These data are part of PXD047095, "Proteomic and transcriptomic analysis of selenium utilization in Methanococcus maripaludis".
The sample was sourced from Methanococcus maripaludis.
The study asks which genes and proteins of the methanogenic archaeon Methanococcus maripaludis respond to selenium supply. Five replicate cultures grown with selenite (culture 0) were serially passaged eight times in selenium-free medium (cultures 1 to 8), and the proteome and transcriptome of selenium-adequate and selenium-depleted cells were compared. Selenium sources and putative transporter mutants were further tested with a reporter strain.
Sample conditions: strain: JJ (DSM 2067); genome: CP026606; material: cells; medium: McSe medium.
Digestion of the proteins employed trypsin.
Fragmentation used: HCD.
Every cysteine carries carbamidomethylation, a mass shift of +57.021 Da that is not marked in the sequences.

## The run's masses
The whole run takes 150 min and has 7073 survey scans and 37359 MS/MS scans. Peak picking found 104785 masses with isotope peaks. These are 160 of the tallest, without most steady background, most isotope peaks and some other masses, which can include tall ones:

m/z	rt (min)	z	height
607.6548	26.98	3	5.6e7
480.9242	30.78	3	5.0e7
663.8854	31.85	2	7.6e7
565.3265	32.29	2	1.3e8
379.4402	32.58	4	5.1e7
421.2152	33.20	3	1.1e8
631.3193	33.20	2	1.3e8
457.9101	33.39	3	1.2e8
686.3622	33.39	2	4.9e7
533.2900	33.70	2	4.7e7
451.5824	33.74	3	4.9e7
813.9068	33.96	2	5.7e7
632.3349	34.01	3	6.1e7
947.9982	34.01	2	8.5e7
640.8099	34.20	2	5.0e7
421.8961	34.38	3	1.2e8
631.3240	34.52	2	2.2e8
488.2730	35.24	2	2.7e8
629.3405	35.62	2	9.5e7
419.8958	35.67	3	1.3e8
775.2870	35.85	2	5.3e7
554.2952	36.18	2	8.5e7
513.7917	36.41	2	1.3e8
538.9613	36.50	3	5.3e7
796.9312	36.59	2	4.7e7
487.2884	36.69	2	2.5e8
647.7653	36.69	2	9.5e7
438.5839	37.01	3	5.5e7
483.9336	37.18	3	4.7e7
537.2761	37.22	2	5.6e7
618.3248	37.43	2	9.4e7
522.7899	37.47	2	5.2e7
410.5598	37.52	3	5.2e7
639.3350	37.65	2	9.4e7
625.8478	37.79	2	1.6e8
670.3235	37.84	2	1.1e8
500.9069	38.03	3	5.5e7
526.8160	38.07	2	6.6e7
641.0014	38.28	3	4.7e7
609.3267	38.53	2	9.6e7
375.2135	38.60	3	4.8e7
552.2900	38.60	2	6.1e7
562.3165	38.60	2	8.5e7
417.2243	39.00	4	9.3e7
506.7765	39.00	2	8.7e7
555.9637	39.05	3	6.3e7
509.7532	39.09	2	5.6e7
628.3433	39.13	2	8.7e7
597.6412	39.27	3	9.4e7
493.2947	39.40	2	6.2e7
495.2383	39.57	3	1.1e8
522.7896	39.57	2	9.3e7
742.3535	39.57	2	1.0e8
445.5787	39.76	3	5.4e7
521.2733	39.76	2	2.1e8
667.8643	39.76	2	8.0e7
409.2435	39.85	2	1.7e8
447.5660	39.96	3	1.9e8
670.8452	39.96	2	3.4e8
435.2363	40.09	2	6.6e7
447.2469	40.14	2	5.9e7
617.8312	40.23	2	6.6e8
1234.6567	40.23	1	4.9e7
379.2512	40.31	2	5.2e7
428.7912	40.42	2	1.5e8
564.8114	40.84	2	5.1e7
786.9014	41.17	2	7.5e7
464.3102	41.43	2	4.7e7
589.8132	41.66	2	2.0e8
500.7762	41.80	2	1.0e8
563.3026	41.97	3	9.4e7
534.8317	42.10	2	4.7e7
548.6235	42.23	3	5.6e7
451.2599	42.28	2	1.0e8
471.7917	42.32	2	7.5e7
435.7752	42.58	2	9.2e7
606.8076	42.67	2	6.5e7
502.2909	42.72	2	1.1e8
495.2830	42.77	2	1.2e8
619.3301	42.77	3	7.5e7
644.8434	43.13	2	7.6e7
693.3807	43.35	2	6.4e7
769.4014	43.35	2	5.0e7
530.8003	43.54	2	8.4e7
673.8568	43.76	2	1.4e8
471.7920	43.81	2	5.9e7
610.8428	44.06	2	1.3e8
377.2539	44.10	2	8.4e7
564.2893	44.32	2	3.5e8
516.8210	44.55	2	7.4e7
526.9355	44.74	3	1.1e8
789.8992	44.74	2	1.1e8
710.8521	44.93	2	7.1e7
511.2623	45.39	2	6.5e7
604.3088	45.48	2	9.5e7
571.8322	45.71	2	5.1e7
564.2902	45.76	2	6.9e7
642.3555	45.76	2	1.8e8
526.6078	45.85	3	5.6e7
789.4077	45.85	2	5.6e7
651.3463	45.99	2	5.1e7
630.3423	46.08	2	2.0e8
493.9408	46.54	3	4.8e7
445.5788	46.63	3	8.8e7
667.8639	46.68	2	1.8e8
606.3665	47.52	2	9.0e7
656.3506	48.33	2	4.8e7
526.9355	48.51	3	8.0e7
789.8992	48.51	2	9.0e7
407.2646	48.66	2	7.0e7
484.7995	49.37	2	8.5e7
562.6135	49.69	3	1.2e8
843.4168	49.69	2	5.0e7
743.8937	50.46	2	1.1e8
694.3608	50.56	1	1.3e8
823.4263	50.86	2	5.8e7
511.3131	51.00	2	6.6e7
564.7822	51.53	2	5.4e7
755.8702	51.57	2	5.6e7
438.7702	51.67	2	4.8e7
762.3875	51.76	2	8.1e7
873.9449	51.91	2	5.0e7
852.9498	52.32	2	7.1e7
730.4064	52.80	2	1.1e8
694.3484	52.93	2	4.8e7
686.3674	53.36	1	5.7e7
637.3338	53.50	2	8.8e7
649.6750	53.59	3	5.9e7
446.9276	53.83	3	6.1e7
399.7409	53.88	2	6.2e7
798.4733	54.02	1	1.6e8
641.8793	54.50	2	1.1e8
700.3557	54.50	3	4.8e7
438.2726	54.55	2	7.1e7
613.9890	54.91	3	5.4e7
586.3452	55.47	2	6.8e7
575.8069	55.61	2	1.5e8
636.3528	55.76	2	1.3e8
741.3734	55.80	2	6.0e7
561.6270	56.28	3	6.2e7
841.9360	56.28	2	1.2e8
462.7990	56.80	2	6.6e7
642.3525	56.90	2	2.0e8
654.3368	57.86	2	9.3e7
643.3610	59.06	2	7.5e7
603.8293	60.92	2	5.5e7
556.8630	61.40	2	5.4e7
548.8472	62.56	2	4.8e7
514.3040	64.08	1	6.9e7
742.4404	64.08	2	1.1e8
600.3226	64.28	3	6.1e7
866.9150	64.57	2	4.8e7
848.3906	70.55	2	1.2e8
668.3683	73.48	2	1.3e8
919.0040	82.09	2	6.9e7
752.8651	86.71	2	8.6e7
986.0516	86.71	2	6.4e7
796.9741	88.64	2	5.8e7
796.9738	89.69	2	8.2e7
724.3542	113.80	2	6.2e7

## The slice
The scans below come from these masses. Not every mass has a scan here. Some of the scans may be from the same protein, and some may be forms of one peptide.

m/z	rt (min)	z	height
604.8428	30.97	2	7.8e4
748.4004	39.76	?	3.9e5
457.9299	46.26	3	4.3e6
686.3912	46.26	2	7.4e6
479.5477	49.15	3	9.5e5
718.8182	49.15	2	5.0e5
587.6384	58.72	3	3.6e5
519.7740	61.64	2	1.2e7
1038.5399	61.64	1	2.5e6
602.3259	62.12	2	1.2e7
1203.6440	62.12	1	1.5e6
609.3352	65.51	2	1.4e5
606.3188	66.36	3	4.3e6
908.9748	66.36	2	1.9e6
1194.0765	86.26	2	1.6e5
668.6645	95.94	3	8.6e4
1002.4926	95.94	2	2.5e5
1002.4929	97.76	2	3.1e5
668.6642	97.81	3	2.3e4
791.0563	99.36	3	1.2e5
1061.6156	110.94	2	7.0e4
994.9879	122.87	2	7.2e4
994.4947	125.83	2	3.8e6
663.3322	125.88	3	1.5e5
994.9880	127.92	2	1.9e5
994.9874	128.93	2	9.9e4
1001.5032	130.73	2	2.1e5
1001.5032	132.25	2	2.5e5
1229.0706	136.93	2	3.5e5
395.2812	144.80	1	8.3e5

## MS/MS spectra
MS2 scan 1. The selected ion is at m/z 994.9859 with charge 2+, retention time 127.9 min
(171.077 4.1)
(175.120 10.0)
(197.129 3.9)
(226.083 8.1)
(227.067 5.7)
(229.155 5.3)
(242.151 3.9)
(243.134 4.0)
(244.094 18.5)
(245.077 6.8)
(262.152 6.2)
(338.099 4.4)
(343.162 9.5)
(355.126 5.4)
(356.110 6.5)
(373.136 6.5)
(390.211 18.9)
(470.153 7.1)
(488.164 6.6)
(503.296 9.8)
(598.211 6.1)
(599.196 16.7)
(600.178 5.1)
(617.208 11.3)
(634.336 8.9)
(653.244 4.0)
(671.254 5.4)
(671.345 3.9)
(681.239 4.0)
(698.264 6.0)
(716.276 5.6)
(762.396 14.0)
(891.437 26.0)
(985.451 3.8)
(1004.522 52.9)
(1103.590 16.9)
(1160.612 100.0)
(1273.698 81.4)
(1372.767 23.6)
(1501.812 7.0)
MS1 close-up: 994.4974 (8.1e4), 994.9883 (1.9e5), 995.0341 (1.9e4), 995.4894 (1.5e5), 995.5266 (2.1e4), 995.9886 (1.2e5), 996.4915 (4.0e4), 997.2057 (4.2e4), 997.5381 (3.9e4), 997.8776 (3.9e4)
Best hit: ENEN[Deamidated]EVLGVIEQMLGASR
Assignment confidence: 0.99
Protein: Translation initiation factor 1A (eif1a, Q6LZM1)
Assigned peaks: y1 at 175.120, y2 at 262.152, y4 at 390.211, y5 at 503.296, y6 at 634.336, y7 at 762.396, y8 at 891.437, y9 at 1004.522, y10 at 1103.590, y11 at 1160.612, y12 at 1273.698, y13 at 1372.767, y14 at 1501.812, b2 at 244.094, b3 at 373.136, b4 at 488.164, b5 at 617.208, b6 at 716.276, b9 at 985.451, b2-H2O at 226.083, b2-NH3 at 227.067, b3-H2O at 355.126, b3-NH3 at 356.110, b4-H2O at 470.153, b5-H2O at 599.196, b5-NH3 at 600.178, b6-H2O at 698.264, LGA internal at 242.151, IE internal at 243.134, EN[Deamidated] internal at 245.077

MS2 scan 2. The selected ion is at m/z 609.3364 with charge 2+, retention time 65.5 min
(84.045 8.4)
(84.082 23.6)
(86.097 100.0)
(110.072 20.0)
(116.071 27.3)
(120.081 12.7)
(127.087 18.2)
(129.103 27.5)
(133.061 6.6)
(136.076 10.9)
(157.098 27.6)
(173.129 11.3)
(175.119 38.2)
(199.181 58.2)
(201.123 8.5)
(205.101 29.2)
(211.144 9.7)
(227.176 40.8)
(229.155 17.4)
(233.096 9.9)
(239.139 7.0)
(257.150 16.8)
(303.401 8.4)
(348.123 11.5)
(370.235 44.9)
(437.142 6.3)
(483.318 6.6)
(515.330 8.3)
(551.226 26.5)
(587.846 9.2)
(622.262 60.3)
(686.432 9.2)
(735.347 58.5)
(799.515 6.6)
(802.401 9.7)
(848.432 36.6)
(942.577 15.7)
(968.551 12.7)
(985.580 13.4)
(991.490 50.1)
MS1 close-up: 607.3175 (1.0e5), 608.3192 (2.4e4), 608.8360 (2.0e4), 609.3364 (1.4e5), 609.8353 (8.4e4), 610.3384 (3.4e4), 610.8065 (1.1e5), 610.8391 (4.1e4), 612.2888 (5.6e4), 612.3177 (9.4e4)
Best hit: LIE[Methyl]LLASCER
Assignment confidence: 0.90
Protein: F420-non-reducing hydrogenase large subunit (HNP85_001409, A0A7J9NQH2)
Assigned peaks: y1 at 175.119, y4 at 551.226, y5 at 622.262, y6 at 735.347, y7 at 848.432, y8 at 991.490, b2 at 227.176, b3 at 370.235, b4 at 483.318, a2 at 199.181, IE[Methyl]-CO internal at 229.155, IE[Methyl]-H2O internal at 239.139, IE[Methyl] internal at 257.150, imm E-H2O at 84.045, imm L/I at 86.097

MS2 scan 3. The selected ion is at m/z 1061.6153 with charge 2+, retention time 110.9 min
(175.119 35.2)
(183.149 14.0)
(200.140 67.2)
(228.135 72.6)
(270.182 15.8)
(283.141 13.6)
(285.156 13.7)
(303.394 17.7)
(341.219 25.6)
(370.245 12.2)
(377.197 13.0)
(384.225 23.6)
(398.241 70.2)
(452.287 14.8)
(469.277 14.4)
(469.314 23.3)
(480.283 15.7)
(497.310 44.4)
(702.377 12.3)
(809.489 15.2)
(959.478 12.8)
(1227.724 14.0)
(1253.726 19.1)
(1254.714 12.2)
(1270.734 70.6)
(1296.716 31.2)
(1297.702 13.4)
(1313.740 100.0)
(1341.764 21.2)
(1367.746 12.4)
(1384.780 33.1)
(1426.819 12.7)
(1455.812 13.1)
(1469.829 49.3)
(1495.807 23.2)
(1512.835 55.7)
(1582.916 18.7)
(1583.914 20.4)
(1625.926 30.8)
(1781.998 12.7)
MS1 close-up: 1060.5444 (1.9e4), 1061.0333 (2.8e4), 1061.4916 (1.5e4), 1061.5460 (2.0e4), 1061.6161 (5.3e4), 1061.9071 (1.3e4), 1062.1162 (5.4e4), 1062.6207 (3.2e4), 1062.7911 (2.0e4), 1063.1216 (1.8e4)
Best hit: NIIGVIGAAPEVAKK[Succinyl]AIAMR
Assignment confidence: 0.45
Next best: NIIGVIGAAPEVAK[Succinyl]KAIAMR (confidence 0.40)
Protein: F420-non-reducing hydrogenase large subunit (HNP85_001409, A0A7J9NQH2)
Assigned peaks (top candidate): y1 at 175.119, y3 at 377.197, y11 at 1313.740, y13 at 1455.812, y14 at 1512.835, y17 at 1781.998, b2 at 228.135, b3 at 341.219, b4 at 398.241, b5 at 497.310, b9 at 809.489, y12-NH3 at 1367.746, y14-NH3 at 1495.807, b5-NH3 at 480.283, a2 at 200.140, a4 at 370.245, a5 at 469.314, IGV internal at 270.182

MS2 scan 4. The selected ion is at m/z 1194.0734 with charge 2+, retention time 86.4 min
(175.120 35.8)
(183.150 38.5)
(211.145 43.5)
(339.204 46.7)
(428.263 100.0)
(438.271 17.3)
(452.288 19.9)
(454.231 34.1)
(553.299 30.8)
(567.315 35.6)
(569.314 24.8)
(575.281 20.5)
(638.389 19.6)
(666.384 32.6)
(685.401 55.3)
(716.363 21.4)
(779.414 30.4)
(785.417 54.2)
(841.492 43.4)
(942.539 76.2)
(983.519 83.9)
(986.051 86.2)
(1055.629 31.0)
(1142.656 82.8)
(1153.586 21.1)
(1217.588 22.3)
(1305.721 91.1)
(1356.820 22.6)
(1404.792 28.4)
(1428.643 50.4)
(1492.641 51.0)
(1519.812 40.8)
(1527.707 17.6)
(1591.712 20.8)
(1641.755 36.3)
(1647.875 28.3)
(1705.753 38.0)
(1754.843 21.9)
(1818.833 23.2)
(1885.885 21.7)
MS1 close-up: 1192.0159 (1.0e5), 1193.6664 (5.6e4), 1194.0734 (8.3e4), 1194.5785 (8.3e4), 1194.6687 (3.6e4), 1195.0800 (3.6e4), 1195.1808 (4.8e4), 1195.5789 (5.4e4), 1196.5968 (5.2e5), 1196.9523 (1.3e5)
Best hit: VGPLAMLNVCDSM[Oxidation]PTPLAEEAR
Assignment confidence: 0.90
Protein: F420-non-reducing hydrogenase large subunit (HNP85_001409, A0A7J9NQH2)
Assigned peaks: y1 at 175.120, y5 at 575.281, y7 at 785.417, y9 at 983.519, y11 at 1217.588, y13 at 1492.641, y14 at 1591.712, y15 at 1705.753, y16 at 1818.833, b5 at 438.271, b6 at 569.314, y11-CH4SO at 1153.586, y13-CH4SO at 1428.643, y14-CH4SO at 1527.707, y15-CH4SO at 1641.755, y16-CH4SO at 1754.843, y17-CH4SO at 1885.885, b8-NH3 at 779.414, GPLA internal at 339.204

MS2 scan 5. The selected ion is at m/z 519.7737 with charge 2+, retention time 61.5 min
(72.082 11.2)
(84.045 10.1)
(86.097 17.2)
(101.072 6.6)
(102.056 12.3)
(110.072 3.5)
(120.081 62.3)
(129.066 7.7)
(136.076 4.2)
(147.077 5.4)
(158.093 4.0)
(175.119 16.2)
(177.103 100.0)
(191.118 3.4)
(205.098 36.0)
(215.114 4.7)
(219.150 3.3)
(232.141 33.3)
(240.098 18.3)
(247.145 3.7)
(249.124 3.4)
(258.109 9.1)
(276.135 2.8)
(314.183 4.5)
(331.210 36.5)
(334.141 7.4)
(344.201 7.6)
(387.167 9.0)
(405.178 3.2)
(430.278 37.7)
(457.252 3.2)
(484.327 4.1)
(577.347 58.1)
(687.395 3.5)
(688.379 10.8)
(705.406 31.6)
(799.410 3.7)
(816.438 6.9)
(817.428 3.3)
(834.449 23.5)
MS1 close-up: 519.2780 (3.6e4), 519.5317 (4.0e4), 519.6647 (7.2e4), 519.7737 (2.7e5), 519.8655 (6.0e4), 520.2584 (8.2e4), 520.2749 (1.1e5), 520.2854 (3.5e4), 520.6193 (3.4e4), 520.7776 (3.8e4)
Best hit: GFEQFVVGR
Assignment confidence: 0.99
Protein: F420-non-reducing hydrogenase large subunit (HNP85_001409, A0A7J9NQH2)
Assigned peaks: y1 at 175.119, y2 at 232.141, y3 at 331.210, y4 at 430.278, y5 at 577.347, y6 at 705.406, y7 at 834.449, b2 at 205.098, b3 at 334.141, y1-NH3 at 158.093, y2-NH3 at 215.114, y3-NH3 at 314.183, y6-NH3 at 688.379, y7-H2O at 816.438, y7-NH3 at 817.428, a2 at 177.103, FV-CO internal at 219.150, EQ-H2O internal at 240.098, FV internal at 247.145, EQ internal at 258.109, QF internal at 276.135, FEQ-H2O internal at 387.167, FEQ internal at 405.178, imm V at 72.082, imm E-H2O at 84.045, imm Q at 101.072, imm E at 102.056, imm F at 120.081

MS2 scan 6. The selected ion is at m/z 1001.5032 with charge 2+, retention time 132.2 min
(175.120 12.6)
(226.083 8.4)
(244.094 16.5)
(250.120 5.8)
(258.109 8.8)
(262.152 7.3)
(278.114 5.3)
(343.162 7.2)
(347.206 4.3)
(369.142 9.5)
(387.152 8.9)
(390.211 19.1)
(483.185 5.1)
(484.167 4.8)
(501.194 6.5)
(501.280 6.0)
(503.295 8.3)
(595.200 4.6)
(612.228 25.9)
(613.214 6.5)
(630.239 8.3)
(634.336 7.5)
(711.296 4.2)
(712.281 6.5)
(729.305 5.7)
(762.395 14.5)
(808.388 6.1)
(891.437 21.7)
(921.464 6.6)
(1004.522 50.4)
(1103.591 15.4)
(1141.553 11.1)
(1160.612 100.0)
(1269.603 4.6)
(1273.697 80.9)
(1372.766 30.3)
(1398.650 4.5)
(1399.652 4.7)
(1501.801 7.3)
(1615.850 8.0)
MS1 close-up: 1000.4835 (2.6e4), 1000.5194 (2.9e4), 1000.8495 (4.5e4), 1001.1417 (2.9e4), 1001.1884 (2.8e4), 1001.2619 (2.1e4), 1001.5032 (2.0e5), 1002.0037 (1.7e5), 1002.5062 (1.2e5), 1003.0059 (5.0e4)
Against scan 1, the neutral mass is about 13.03 Da heavier. Shared peaks include scan 1's y7, y8, y9, y10, y11, y12, y13 and y14. Shifted by that mass: that scan's b4 to 501.194, b5 to 630.239, b6 to 729.305.
Best hit: ENE[Methyl]NEVLGVIEQMLGASR
Assignment confidence: 0.85
Protein: Translation initiation factor 1A (eif1a, Q6LZM1)
Assigned peaks: y1 at 175.120, y2 at 262.152, y4 at 390.211, y5 at 503.295, y6 at 634.336, y7 at 762.395, y8 at 891.437, y9 at 1004.522, y10 at 1103.591, y11 at 1160.612, y12 at 1273.697, y13 at 1372.766, y14 at 1501.801, y15 at 1615.850, b2 at 244.094, b3 at 387.152, b4 at 501.194, b5 at 630.239, b6 at 729.305, b2-H2O at 226.083, b3-H2O at 369.142, b4-H2O at 483.185, b4-NH3 at 484.167, b5-H2O at 612.228, b5-NH3 at 613.214, b6-H2O at 711.296, b6-NH3 at 712.281, NE[Methyl] internal at 258.109, NEV internal at 343.162

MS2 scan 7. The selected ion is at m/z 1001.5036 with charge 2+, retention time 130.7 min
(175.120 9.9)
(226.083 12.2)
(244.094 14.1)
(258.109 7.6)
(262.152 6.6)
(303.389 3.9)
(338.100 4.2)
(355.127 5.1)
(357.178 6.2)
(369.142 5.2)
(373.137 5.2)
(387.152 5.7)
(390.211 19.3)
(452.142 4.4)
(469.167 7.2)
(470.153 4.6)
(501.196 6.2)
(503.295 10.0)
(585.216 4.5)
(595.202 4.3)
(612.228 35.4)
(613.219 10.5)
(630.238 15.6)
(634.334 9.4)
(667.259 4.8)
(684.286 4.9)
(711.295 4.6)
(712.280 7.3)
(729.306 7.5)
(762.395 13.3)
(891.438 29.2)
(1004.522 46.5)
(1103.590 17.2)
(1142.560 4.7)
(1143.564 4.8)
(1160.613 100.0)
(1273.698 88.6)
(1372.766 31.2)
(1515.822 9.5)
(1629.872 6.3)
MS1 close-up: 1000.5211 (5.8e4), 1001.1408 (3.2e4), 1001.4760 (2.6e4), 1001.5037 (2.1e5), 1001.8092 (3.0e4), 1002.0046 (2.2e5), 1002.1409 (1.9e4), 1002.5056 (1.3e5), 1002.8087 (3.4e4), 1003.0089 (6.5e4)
Same precursor as scan 6. A modification may sit on another residue here, which would move the fragments between the two sites. Recurring here: that scan's y6, y7, y8, y9, y10, y11, y12 and y13.
Best hit: ENENE[Methyl]VLGVIEQMLGASR
Assignment confidence: 0.90
Protein: Translation initiation factor 1A (eif1a, Q6LZM1)
Assigned peaks: y1 at 175.120, y2 at 262.152, y4 at 390.211, y5 at 503.295, y6 at 634.334, y7 at 762.395, y8 at 891.438, y9 at 1004.522, y10 at 1103.590, y11 at 1160.613, y12 at 1273.698, y13 at 1372.766, y14 at 1515.822, y15 at 1629.872, b2 at 244.094, b3 at 373.137, b5 at 630.238, b6 at 729.306, b2-H2O at 226.083, b3-H2O at 355.127, b4-H2O at 469.167, b4-NH3 at 470.153, b5-H2O at 612.228, b6-H2O at 711.295, b6-NH3 at 712.280, NE[Methyl] internal at 258.109, NE[Methyl]V internal at 357.178, ENE[Methyl]-H2O internal at 369.142, ENE[Methyl] internal at 387.152, NENE[Methyl] internal at 501.196

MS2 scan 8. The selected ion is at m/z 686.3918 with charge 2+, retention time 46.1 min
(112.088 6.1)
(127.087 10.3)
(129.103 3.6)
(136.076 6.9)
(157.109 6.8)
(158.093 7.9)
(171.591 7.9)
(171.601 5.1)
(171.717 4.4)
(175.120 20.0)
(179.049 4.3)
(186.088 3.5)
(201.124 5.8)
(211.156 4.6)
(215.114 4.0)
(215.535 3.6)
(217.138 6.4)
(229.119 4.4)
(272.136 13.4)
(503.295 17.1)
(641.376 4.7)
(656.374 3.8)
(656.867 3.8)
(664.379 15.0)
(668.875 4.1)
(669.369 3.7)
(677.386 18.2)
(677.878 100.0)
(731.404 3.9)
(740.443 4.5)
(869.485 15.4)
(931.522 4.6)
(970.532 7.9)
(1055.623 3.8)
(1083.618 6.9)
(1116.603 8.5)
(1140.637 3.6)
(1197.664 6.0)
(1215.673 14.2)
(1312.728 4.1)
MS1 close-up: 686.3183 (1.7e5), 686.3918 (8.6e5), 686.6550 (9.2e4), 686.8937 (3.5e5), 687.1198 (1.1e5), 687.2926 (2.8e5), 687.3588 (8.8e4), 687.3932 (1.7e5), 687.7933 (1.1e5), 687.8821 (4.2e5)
Best hit: RVGQSIVETIGGR
Assignment confidence: 0.99
Protein: F420-non-reducing hydrogenase large subunit (HNP85_001409, A0A7J9NQH2)
Assigned peaks: y1 at 175.120, y5 at 503.295, y7 at 731.404, y9 at 931.522, y11 at 1116.603, y12 at 1215.673, b6 at 641.376, b7 at 740.443, b8 at 869.485, b9 at 970.532, b10 at 1083.618, b11 at 1140.637, b12 at 1197.664, y1-H2O at 157.109, y1-NH3 at 158.093, y2-NH3 at 215.114, y3-NH3 at 272.136, a10 at 1055.623, prec-H2O²⁺ at 677.386, prec-NH3²⁺ at 677.878, GQ internal at 186.088, SI internal at 201.124, VE internal at 229.119, imm R-NH3 at 112.088

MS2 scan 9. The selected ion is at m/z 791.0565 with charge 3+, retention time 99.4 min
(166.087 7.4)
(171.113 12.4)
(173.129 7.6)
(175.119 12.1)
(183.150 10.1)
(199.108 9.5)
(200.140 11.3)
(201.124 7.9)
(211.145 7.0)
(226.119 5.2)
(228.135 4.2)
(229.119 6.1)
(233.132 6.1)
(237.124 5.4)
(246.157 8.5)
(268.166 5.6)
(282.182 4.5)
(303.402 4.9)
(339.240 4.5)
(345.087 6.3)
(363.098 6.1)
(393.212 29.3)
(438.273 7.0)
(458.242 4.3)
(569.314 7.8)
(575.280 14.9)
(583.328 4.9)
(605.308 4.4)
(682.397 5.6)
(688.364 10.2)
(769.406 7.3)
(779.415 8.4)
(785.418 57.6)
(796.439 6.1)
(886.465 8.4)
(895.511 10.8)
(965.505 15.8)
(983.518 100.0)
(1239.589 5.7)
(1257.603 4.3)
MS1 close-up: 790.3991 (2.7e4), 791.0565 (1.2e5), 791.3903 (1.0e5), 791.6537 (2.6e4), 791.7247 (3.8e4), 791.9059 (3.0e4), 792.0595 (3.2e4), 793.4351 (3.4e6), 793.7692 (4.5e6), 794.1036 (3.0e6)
Against scan 4, this peptide measures about 15.98 Da lighter. The peaks in common include that scan's b5, b6, y1, y5, y7 and y9.
Best hit: VGPLAMLNVCDSMPTPLAEEAR
Assignment confidence: 0.99
Protein: F420-non-reducing hydrogenase large subunit (HNP85_001409, A0A7J9NQH2)
Assigned peaks: y1 at 175.119, y2 at 246.157, y5 at 575.280, y6 at 688.364, y7 at 785.418, y7²⁺ at 393.212, y8 at 886.465, y9 at 983.518, b5 at 438.273, b6 at 569.314, b7 at 682.397, b8 at 796.439, b9 at 895.511, b12 at 1257.603, y9-H2O at 965.505, b8-NH3 at 779.415, b12-H2O at 1239.589, PT-CO internal at 171.113, PL-CO internal at 183.150, PT internal at 199.108, LN-CO internal at 200.140, PL internal at 211.145, LN internal at 228.135, GPL internal at 268.166, PLA internal at 282.182, CDS-H2O internal at 345.087, CDS internal at 363.098, MLNV internal at 458.242

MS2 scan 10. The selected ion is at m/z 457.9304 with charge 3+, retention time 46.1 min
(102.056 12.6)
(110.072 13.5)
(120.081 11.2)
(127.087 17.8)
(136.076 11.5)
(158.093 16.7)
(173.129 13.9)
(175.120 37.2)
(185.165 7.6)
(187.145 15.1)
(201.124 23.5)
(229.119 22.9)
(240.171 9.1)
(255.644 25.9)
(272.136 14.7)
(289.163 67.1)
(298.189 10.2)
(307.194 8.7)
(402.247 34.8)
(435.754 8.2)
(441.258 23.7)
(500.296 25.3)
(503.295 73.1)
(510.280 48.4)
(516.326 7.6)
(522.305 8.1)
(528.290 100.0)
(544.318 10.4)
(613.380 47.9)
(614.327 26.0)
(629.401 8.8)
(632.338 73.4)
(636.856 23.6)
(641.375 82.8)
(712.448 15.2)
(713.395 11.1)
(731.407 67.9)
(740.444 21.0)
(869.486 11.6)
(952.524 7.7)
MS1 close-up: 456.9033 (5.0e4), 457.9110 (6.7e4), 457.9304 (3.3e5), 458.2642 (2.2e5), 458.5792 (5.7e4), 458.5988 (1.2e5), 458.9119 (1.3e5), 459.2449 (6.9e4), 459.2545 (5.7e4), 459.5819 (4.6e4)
Same neutral mass as scan 8, at another charge and at about the same time. Shared peaks include that scan's b6, b7, b8, y1, y5 and y7.
Best hit: RVGQSIVETIGGR
Assignment confidence: 0.99
Protein: F420-non-reducing hydrogenase large subunit (HNP85_001409, A0A7J9NQH2)
Assigned peaks: y1 at 175.120, y3 at 289.163, y4 at 402.247, y5 at 503.295, y6 at 632.338, y7 at 731.407, b4 at 441.258, b5 at 528.290, b6 at 641.375, b7 at 740.444, b8 at 869.486, y1-NH3 at 158.093, y3-NH3 at 272.136, y6-H2O at 614.327, y7-H2O at 713.395, b5-H2O at 510.280, b5-H2O²⁺ at 255.644, b9-H2O at 952.524, a5 at 500.296, a6 at 613.380, a7 at 712.448, SI-CO internal at 173.129, SI internal at 201.124, VE internal at 229.119, imm E at 102.056

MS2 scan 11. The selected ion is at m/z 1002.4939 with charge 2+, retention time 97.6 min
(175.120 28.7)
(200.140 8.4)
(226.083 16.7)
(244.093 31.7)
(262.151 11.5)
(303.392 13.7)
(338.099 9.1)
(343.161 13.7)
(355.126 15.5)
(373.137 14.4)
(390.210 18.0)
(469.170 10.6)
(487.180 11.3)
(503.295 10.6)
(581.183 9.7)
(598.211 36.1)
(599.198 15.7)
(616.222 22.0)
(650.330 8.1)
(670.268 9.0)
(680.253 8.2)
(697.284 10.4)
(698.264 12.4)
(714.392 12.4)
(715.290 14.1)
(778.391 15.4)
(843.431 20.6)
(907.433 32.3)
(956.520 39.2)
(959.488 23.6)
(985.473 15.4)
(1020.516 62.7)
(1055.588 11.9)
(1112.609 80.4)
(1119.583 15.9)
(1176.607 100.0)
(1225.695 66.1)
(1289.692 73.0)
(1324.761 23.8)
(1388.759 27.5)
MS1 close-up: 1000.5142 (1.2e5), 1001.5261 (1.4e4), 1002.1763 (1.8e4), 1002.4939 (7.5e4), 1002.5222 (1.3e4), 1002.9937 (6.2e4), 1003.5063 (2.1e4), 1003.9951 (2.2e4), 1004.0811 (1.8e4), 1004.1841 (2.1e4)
Relative to scan 7, this peptide measures about 1.98 Da heavier. Shared peaks include scan 7's b2, b3, y1, y2, y4 and y5.
Best hit: ENENEVLGVIEQM[Oxidation]LGASR
Assignment confidence: 0.99
Protein: Translation initiation factor 1A (eif1a, Q6LZM1)
Assigned peaks: y1 at 175.120, y2 at 262.151, y4 at 390.210, y5 at 503.295, y6 at 650.330, y7 at 778.391, y8 at 907.433, y9 at 1020.516, y10 at 1119.583, y11 at 1176.607, y12 at 1289.692, y13 at 1388.759, b2 at 244.093, b3 at 373.137, b4 at 487.180, b5 at 616.222, b6 at 715.290, y7-CH4SO at 714.392, y8-CH4SO at 843.431, y9-CH4SO at 956.520, y10-CH4SO at 1055.588, y11-CH4SO at 1112.609, y12-CH4SO at 1225.695, y13-CH4SO at 1324.761, b2-H2O at 226.083, b3-H2O at 355.126, b4-H2O at 469.170, b5-H2O at 598.211, b5-NH3 at 599.198, b6-H2O at 697.284, b6-NH3 at 698.264, NEV internal at 343.161

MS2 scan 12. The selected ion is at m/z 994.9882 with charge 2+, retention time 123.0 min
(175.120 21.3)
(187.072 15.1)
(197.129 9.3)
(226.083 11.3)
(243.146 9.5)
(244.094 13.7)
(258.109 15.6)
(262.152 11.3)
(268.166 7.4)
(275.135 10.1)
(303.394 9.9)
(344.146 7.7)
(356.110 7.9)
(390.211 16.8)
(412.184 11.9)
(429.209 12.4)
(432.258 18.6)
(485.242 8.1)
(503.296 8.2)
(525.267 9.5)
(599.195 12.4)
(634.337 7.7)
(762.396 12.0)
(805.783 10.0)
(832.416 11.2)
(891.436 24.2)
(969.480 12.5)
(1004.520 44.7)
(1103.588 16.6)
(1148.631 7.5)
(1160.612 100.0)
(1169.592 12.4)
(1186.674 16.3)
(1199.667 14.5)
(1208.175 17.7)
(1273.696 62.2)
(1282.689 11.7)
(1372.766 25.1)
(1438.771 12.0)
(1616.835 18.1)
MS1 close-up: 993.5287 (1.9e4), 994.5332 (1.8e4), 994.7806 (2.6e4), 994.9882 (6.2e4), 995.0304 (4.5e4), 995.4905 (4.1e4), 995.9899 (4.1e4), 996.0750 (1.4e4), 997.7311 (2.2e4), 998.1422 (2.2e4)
The same precursor as scan 1, but 5 min earlier. Shared peaks include scan 1's y6, y7, y8, y9, y10, y11, y12 and y13.
Best hit: ENEN[Deamidated]EVLGVIEQMLGASR
Assignment confidence: 0.98
Protein: Translation initiation factor 1A (eif1a, Q6LZM1)
Assigned peaks: y1 at 175.120, y2 at 262.152, y4 at 390.211, y5 at 503.296, y6 at 634.337, y7 at 762.396, y8 at 891.436, y9 at 1004.520, y10 at 1103.588, y11 at 1160.612, y12 at 1273.696, y13 at 1372.766, y15 at 1616.835, b2 at 244.094, b2-H2O at 226.083, b3-NH3 at 356.110, b5-H2O at 599.195, EQ internal at 258.109, N[Deamidated]EV internal at 344.146

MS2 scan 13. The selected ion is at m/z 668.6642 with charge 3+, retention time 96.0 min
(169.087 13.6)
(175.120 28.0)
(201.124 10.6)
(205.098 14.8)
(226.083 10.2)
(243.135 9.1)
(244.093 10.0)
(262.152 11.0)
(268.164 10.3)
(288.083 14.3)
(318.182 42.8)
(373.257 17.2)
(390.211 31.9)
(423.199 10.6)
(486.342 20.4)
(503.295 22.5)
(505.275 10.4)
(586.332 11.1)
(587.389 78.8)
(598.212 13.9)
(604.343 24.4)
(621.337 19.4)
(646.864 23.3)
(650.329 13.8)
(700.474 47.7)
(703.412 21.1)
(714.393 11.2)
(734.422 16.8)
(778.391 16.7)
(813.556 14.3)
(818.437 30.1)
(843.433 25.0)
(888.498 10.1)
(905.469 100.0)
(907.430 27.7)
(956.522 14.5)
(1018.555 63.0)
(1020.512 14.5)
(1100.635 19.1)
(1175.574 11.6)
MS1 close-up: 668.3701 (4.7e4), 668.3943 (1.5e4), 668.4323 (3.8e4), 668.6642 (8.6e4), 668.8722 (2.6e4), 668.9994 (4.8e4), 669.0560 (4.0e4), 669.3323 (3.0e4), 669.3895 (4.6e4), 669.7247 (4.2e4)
The same neutral mass as scan 11, at another charge, but 2 min earlier. The peaks in common include that scan's y1, y2, y4, y5, y6, y7, y8 and y9.
Best hit: ENENEVLGVIEQM[Oxidation]LGASR
Assignment confidence: 0.99
Protein: Translation initiation factor 1A (eif1a, Q6LZM1)
Assigned peaks: y1 at 175.120, y2 at 262.152, y4 at 390.211, y5 at 503.295, y6 at 650.329, y7 at 778.391, y8 at 907.430, y9 at 1020.512, b2 at 244.093, y6-CH4SO at 586.332, y7-CH4SO at 714.393, y8-CH4SO at 843.433, y9-CH4SO at 956.522, b2-H2O at 226.083, b5-H2O at 598.212

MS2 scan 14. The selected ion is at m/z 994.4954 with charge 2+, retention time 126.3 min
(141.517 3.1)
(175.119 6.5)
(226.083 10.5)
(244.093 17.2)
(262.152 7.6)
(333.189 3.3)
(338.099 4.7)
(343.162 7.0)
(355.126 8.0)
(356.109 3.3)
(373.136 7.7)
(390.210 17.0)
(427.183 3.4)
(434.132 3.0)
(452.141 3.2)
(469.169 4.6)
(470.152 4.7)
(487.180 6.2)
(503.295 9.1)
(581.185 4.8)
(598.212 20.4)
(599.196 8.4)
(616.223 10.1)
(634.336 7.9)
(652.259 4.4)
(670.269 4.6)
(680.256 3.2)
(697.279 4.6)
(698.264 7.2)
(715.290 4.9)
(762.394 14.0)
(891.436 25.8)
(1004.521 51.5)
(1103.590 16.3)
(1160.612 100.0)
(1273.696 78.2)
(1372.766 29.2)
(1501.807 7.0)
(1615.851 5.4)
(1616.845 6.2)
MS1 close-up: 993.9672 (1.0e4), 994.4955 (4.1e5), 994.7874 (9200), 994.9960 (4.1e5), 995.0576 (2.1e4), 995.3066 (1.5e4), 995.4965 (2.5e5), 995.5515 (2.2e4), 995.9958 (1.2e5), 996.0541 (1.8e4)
Against scan 1, this peptide measures about 0.98 Da lighter. Recurring here: that scan's y7, y8, y9, y10, y11, y12, y13 and y14. Moved by the same mass: scan 1's b4 to 487.180, b5 to 616.223, b6 to 715.290.
Best hit: ENENEVLGVIEQMLGASR
Assignment confidence: 0.99
Protein: Translation initiation factor 1A (eif1a, Q6LZM1)
Assigned peaks: y1 at 175.119, y2 at 262.152, y3 at 333.189, y4 at 390.210, y5 at 503.295, y6 at 634.336, y7 at 762.394, y8 at 891.436, y9 at 1004.521, y10 at 1103.590, y11 at 1160.612, y12 at 1273.696, y13 at 1372.766, y14 at 1501.807, y15 at 1615.851, b2 at 244.093, b3 at 373.136, b4 at 487.180, b5 at 616.223, b6 at 715.290, b2-H2O at 226.083, b3-H2O at 355.126, b3-NH3 at 356.109, b4-H2O at 469.169, b4-NH3 at 470.152, b5-H2O at 598.212, b5-NH3 at 599.196, b6-H2O at 697.279, b6-NH3 at 698.264, NEV internal at 343.162, y15 M+1 at 1616.845

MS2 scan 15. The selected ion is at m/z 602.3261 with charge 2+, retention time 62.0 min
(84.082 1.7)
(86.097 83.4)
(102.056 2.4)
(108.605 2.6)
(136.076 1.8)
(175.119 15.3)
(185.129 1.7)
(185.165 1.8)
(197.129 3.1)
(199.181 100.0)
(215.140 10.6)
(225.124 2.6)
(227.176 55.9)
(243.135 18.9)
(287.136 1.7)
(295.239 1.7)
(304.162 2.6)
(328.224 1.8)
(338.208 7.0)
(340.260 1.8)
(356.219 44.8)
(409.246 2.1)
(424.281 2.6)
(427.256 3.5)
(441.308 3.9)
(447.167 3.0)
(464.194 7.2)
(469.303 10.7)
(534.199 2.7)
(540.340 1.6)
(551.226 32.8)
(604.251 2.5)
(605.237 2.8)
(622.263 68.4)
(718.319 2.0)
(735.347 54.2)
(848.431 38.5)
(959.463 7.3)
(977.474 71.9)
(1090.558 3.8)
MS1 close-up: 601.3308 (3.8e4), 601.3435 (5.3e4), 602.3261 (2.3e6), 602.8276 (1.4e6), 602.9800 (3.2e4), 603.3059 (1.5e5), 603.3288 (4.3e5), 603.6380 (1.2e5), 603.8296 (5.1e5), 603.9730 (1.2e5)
Compared with scan 2, the neutral mass is about 14.02 Da lighter. The peaks in common include that scan's b2, y1, y4, y5, y6 and y7. Moved by the same mass: that scan's b3 to 356.219, b4 to 469.303, y8 to 977.474.
Best hit: LIELLASCER
Assignment confidence: 0.99
Protein: F420-non-reducing hydrogenase large subunit (HNP85_001409, A0A7J9NQH2)
Assigned peaks: y1 at 175.119, y2 at 304.162, y3 at 464.194, y4 at 551.226, y5 at 622.263, y6 at 735.347, y7 at 848.431, y8 at 977.474, y9 at 1090.558, b2 at 227.176, b3 at 356.219, b4 at 469.303, y2-NH3 at 287.136, y3-NH3 at 447.167, y4-NH3 at 534.199, y5-H2O at 604.251, y5-NH3 at 605.237, y6-NH3 at 718.319, y8-H2O at 959.463, b3-H2O at 338.208, a2 at 199.181, a3 at 328.224, a4 at 441.308, LA internal at 185.129, IE-CO internal at 215.140, IE-H2O internal at 225.124, IE internal at 243.135, ELLA internal at 427.256, imm L/I at 86.097, imm E at 102.056

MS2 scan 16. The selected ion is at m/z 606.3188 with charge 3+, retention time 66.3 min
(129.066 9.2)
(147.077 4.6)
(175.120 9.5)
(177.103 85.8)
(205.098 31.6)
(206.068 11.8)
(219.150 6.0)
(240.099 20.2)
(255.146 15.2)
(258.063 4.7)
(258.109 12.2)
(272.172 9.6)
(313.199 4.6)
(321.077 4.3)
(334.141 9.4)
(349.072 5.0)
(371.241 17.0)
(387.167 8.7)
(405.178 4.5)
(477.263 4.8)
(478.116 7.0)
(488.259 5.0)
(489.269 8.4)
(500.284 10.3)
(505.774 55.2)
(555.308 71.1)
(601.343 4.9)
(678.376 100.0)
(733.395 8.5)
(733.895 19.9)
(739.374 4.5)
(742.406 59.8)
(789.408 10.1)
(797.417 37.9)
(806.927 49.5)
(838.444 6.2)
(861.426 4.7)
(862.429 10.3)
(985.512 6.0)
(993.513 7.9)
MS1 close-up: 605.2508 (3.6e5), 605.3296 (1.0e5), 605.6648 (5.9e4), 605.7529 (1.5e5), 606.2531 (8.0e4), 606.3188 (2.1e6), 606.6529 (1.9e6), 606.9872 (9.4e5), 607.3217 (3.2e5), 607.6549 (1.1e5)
Compared with scan 5, this peptide measures about 778.40 Da heavier. The peaks in common include that scan's b2, b3 and y1.
Best hit: GFEQFVVGRPAEEVPR
Assignment confidence: 0.99
Protein: F420-non-reducing hydrogenase large subunit (HNP85_001409, A0A7J9NQH2)
Assigned peaks: y1 at 175.120, y2 at 272.172, y3 at 371.241, y4 at 500.284, y7 at 797.417, y8²⁺ at 477.263, y9²⁺ at 505.774, y10²⁺ at 555.308, y12²⁺ at 678.376, y13²⁺ at 742.406, y14²⁺ at 806.927, b2 at 205.098, b3 at 334.141, y2-NH3 at 255.146, y9-NH3 at 993.513, y13-H2O²⁺ at 733.395, y13-NH3²⁺ at 733.895, a2 at 177.103, EQ-H2O internal at 240.099, EQ internal at 258.109, VGR internal at 313.199, FEQ-H2O internal at 387.167, FEQ internal at 405.178

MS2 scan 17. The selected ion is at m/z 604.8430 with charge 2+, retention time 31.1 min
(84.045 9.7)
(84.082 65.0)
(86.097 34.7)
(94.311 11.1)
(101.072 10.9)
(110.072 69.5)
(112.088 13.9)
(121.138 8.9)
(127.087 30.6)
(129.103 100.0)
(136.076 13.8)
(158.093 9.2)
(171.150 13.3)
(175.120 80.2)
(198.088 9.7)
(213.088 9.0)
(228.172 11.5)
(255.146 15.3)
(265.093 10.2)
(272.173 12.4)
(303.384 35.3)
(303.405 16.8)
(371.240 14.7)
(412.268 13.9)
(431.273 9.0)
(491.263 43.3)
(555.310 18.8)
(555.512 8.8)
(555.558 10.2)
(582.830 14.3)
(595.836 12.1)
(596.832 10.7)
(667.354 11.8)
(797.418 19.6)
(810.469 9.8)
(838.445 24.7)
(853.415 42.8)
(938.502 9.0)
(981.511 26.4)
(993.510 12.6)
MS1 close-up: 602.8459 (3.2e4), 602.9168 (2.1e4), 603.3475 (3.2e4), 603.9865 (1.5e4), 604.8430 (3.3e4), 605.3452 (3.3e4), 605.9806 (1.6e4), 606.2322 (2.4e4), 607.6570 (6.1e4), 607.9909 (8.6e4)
Relative to scan 16, the neutral mass is about 608.26 Da lighter. The peaks in common include scan 16's y1, y2, y3, y7 and y10²⁺.
Best hit: VVGRPAEEVPR
Assignment confidence: 0.99
Protein: F420-non-reducing hydrogenase large subunit (HNP85_001409, A0A7J9NQH2)
Assigned peaks: y1 at 175.120, y2 at 272.173, y3 at 371.240, y7 at 797.418, y10²⁺ at 555.310, b4 at 412.268, b8 at 838.445, y1-NH3 at 158.093, y2-NH3 at 255.146, y9-NH3 at 993.510, a2 at 171.150, a3 at 228.172, prec-H2O²⁺ at 595.836, imm E-H2O at 84.045, imm R-NH3 at 112.088

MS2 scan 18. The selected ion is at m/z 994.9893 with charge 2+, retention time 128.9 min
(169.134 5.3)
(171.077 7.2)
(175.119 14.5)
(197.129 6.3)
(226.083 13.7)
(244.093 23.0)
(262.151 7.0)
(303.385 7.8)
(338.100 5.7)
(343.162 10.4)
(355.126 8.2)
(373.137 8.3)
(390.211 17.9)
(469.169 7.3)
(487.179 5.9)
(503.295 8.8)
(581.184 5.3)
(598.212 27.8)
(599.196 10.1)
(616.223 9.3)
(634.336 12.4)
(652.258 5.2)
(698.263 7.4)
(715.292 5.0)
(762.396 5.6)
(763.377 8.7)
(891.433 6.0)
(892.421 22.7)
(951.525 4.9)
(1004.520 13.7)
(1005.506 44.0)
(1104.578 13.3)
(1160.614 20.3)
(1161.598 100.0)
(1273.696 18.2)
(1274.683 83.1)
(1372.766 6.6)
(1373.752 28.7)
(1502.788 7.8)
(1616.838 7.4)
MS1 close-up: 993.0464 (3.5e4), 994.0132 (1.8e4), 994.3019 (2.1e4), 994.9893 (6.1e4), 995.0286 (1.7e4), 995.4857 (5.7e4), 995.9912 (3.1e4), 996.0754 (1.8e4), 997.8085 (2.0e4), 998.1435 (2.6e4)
Same precursor as scan 12, but 6 min later. A modification may sit on another residue here, which would move the fragments between the two sites. Recurring here: scan 12's b2, y1, y2, y4, y5, y6 and y15.
Best hit: ENENEVLGVIEQ[Deamidated]MLGASR
Assignment confidence: 0.95
Protein: Translation initiation factor 1A (eif1a, Q6LZM1)
Assigned peaks: y1 at 175.119, y2 at 262.151, y4 at 390.211, y5 at 503.295, y6 at 634.336, y7 at 763.377, y8 at 892.421, y9 at 1005.506, y10 at 1104.578, y11 at 1161.598, y12 at 1274.683, y13 at 1373.752, y14 at 1502.788, y15 at 1616.838, b2 at 244.093, b3 at 373.137, b4 at 487.179, b5 at 616.223, b6 at 715.292, b2-H2O at 226.083, b3-H2O at 355.126, b4-H2O at 469.169, b5-H2O at 598.212, b5-NH3 at 599.196, b6-NH3 at 698.263, NEV internal at 343.162

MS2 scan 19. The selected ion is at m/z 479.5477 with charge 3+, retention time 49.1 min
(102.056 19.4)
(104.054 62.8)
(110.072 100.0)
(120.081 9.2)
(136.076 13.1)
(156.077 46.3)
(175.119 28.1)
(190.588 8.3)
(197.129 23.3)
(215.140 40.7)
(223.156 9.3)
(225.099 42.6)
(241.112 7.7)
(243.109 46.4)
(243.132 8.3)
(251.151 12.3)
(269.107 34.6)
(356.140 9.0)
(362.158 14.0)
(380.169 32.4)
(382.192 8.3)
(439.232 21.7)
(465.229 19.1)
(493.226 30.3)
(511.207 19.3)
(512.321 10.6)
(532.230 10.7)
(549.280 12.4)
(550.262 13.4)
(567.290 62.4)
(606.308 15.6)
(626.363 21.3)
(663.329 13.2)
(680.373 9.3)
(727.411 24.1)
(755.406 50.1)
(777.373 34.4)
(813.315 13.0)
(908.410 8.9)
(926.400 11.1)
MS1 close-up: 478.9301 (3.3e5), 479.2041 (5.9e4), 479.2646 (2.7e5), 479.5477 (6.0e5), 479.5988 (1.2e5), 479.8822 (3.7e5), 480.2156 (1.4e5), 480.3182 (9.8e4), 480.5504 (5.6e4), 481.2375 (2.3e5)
Best hit: ELMHLGNMMHSH
Assignment confidence: 0.99
Protein: F420-non-reducing hydrogenase large subunit (HNP85_001409, A0A7J9NQH2)
Assigned peaks: y1 at 156.077, y2 at 243.109, y3 at 380.169, y3²⁺ at 190.588, y4 at 511.207, y7 at 813.315, y8 at 926.400, y9²⁺ at 532.230, b2 at 243.132, y2-H2O at 225.099, y3-H2O at 362.158, b4-H2O at 493.226, b5-H2O at 606.308, b6-H2O at 663.329, b7-H2O at 777.373, b8-H2O at 908.410, a1 at 102.056, a2 at 215.140, HL-CO internal at 223.156, MH-CO internal at 241.112, HL internal at 251.151, MH internal at 269.107, MHS internal at 356.140, LMH internal at 382.192, imm M at 104.054, imm H at 110.072

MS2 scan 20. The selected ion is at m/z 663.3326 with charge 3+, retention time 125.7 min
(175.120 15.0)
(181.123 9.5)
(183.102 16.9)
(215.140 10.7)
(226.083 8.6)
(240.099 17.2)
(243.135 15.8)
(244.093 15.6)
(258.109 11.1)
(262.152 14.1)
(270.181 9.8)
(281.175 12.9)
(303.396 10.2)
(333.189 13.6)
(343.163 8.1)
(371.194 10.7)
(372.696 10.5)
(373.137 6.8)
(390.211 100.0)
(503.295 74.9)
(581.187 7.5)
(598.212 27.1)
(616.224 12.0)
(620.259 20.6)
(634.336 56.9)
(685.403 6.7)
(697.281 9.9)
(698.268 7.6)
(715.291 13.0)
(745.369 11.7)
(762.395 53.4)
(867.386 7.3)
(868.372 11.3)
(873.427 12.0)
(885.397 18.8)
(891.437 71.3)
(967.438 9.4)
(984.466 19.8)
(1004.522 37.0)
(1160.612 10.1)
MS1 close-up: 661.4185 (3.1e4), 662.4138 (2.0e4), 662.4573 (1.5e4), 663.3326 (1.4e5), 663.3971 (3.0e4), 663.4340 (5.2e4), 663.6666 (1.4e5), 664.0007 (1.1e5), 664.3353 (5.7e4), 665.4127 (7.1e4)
The same neutral mass as scan 14, in a different charge state. Shared peaks include that scan's y3, y4, y5, y6, y7, y8, y9 and y11.
Best hit: ENENEVLGVIEQMLGASR
Assignment confidence: 0.99
Protein: Translation initiation factor 1A (eif1a, Q6LZM1)
Assigned peaks: y1 at 175.120, y2 at 262.152, y3 at 333.189, y4 at 390.211, y5 at 503.295, y6 at 634.336, y7 at 762.395, y8 at 891.437, y9 at 1004.522, y11 at 1160.612, b2 at 244.093, b3 at 373.137, b5 at 616.224, b6 at 715.291, b8 at 885.397, b9 at 984.466, y7-NH3 at 745.369, y7-H2O²⁺ at 372.696, y8-H2O at 873.427, b2-H2O at 226.083, b5-H2O at 598.212, b6-H2O at 697.281, b6-NH3 at 698.268, b8-H2O at 867.386, b8-NH3 at 868.372, b9-NH3 at 967.438, IE-CO internal at 215.140, EQ-H2O internal at 240.099, IE internal at 243.135, EQ internal at 258.109, VLG internal at 270.181, NEV internal at 343.163, IEQ internal at 371.194

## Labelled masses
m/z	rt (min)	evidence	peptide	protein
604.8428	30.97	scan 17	VVGRPAEEVPR	F420-non-reducing hydrogenase large subunit (A0A7J9NQH2)
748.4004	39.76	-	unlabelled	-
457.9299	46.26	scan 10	RVGQSIVETIGGR	F420-non-reducing hydrogenase large subunit (A0A7J9NQH2)
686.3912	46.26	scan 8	RVGQSIVETIGGR	F420-non-reducing hydrogenase large subunit (A0A7J9NQH2)
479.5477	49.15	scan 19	ELMHLGNMMHSH	F420-non-reducing hydrogenase large subunit (A0A7J9NQH2)
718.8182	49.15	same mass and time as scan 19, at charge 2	ELMHLGNMMHSH	F420-non-reducing hydrogenase large subunit (A0A7J9NQH2)
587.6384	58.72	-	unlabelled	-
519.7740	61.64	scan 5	GFEQFVVGR	F420-non-reducing hydrogenase large subunit (A0A7J9NQH2)
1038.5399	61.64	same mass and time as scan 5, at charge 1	GFEQFVVGR	F420-non-reducing hydrogenase large subunit (A0A7J9NQH2)
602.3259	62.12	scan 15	LIELLASCER	F420-non-reducing hydrogenase large subunit (A0A7J9NQH2)
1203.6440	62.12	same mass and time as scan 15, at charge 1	LIELLASCER	F420-non-reducing hydrogenase large subunit (A0A7J9NQH2)
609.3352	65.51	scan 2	LIE[Methyl]LLASCER	F420-non-reducing hydrogenase large subunit (A0A7J9NQH2)
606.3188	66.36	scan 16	GFEQFVVGRPAEEVPR	F420-non-reducing hydrogenase large subunit (A0A7J9NQH2)
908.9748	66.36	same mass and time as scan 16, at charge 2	GFEQFVVGRPAEEVPR	F420-non-reducing hydrogenase large subunit (A0A7J9NQH2)
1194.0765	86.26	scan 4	VGPLAMLNVCDSM[Oxidation]PTPLAEEAR	F420-non-reducing hydrogenase large subunit (A0A7J9NQH2)
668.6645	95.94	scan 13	ENENEVLGVIEQM[Oxidation]LGASR	eif1a
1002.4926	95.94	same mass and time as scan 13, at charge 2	ENENEVLGVIEQM[Oxidation]LGASR	eif1a
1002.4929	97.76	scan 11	ENENEVLGVIEQM[Oxidation]LGASR	eif1a
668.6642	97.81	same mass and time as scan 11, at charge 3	ENENEVLGVIEQM[Oxidation]LGASR	eif1a
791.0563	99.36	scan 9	VGPLAMLNVCDSMPTPLAEEAR	F420-non-reducing hydrogenase large subunit (A0A7J9NQH2)
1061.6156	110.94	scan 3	NIIGVIGAAPEVAKK[Succinyl]AIAMR (site uncertain)	F420-non-reducing hydrogenase large subunit (A0A7J9NQH2)
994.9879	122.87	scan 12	ENEN[Deamidated]EVLGVIEQMLGASR	eif1a
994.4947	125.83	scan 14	ENENEVLGVIEQMLGASR	eif1a
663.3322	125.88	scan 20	ENENEVLGVIEQMLGASR	eif1a
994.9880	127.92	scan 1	ENEN[Deamidated]EVLGVIEQMLGASR	eif1a
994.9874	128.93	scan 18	ENENEVLGVIEQ[Deamidated]MLGASR	eif1a
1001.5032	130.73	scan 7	ENENE[Methyl]VLGVIEQMLGASR	eif1a
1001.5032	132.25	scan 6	ENE[Methyl]NEVLGVIEQMLGASR	eif1a
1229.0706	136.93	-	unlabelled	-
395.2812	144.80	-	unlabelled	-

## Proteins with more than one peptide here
- Scans 2, 3, 4, 5, 8, 9, 10, 15, 16, 17 and 19: 8 peptides of F420-non-reducing hydrogenase large subunit (HNP85_001409, A0A7J9NQH2). These scans cover residues 40-55, 93-104, 128-160, 288-309 and 331-340 of its 418 residues.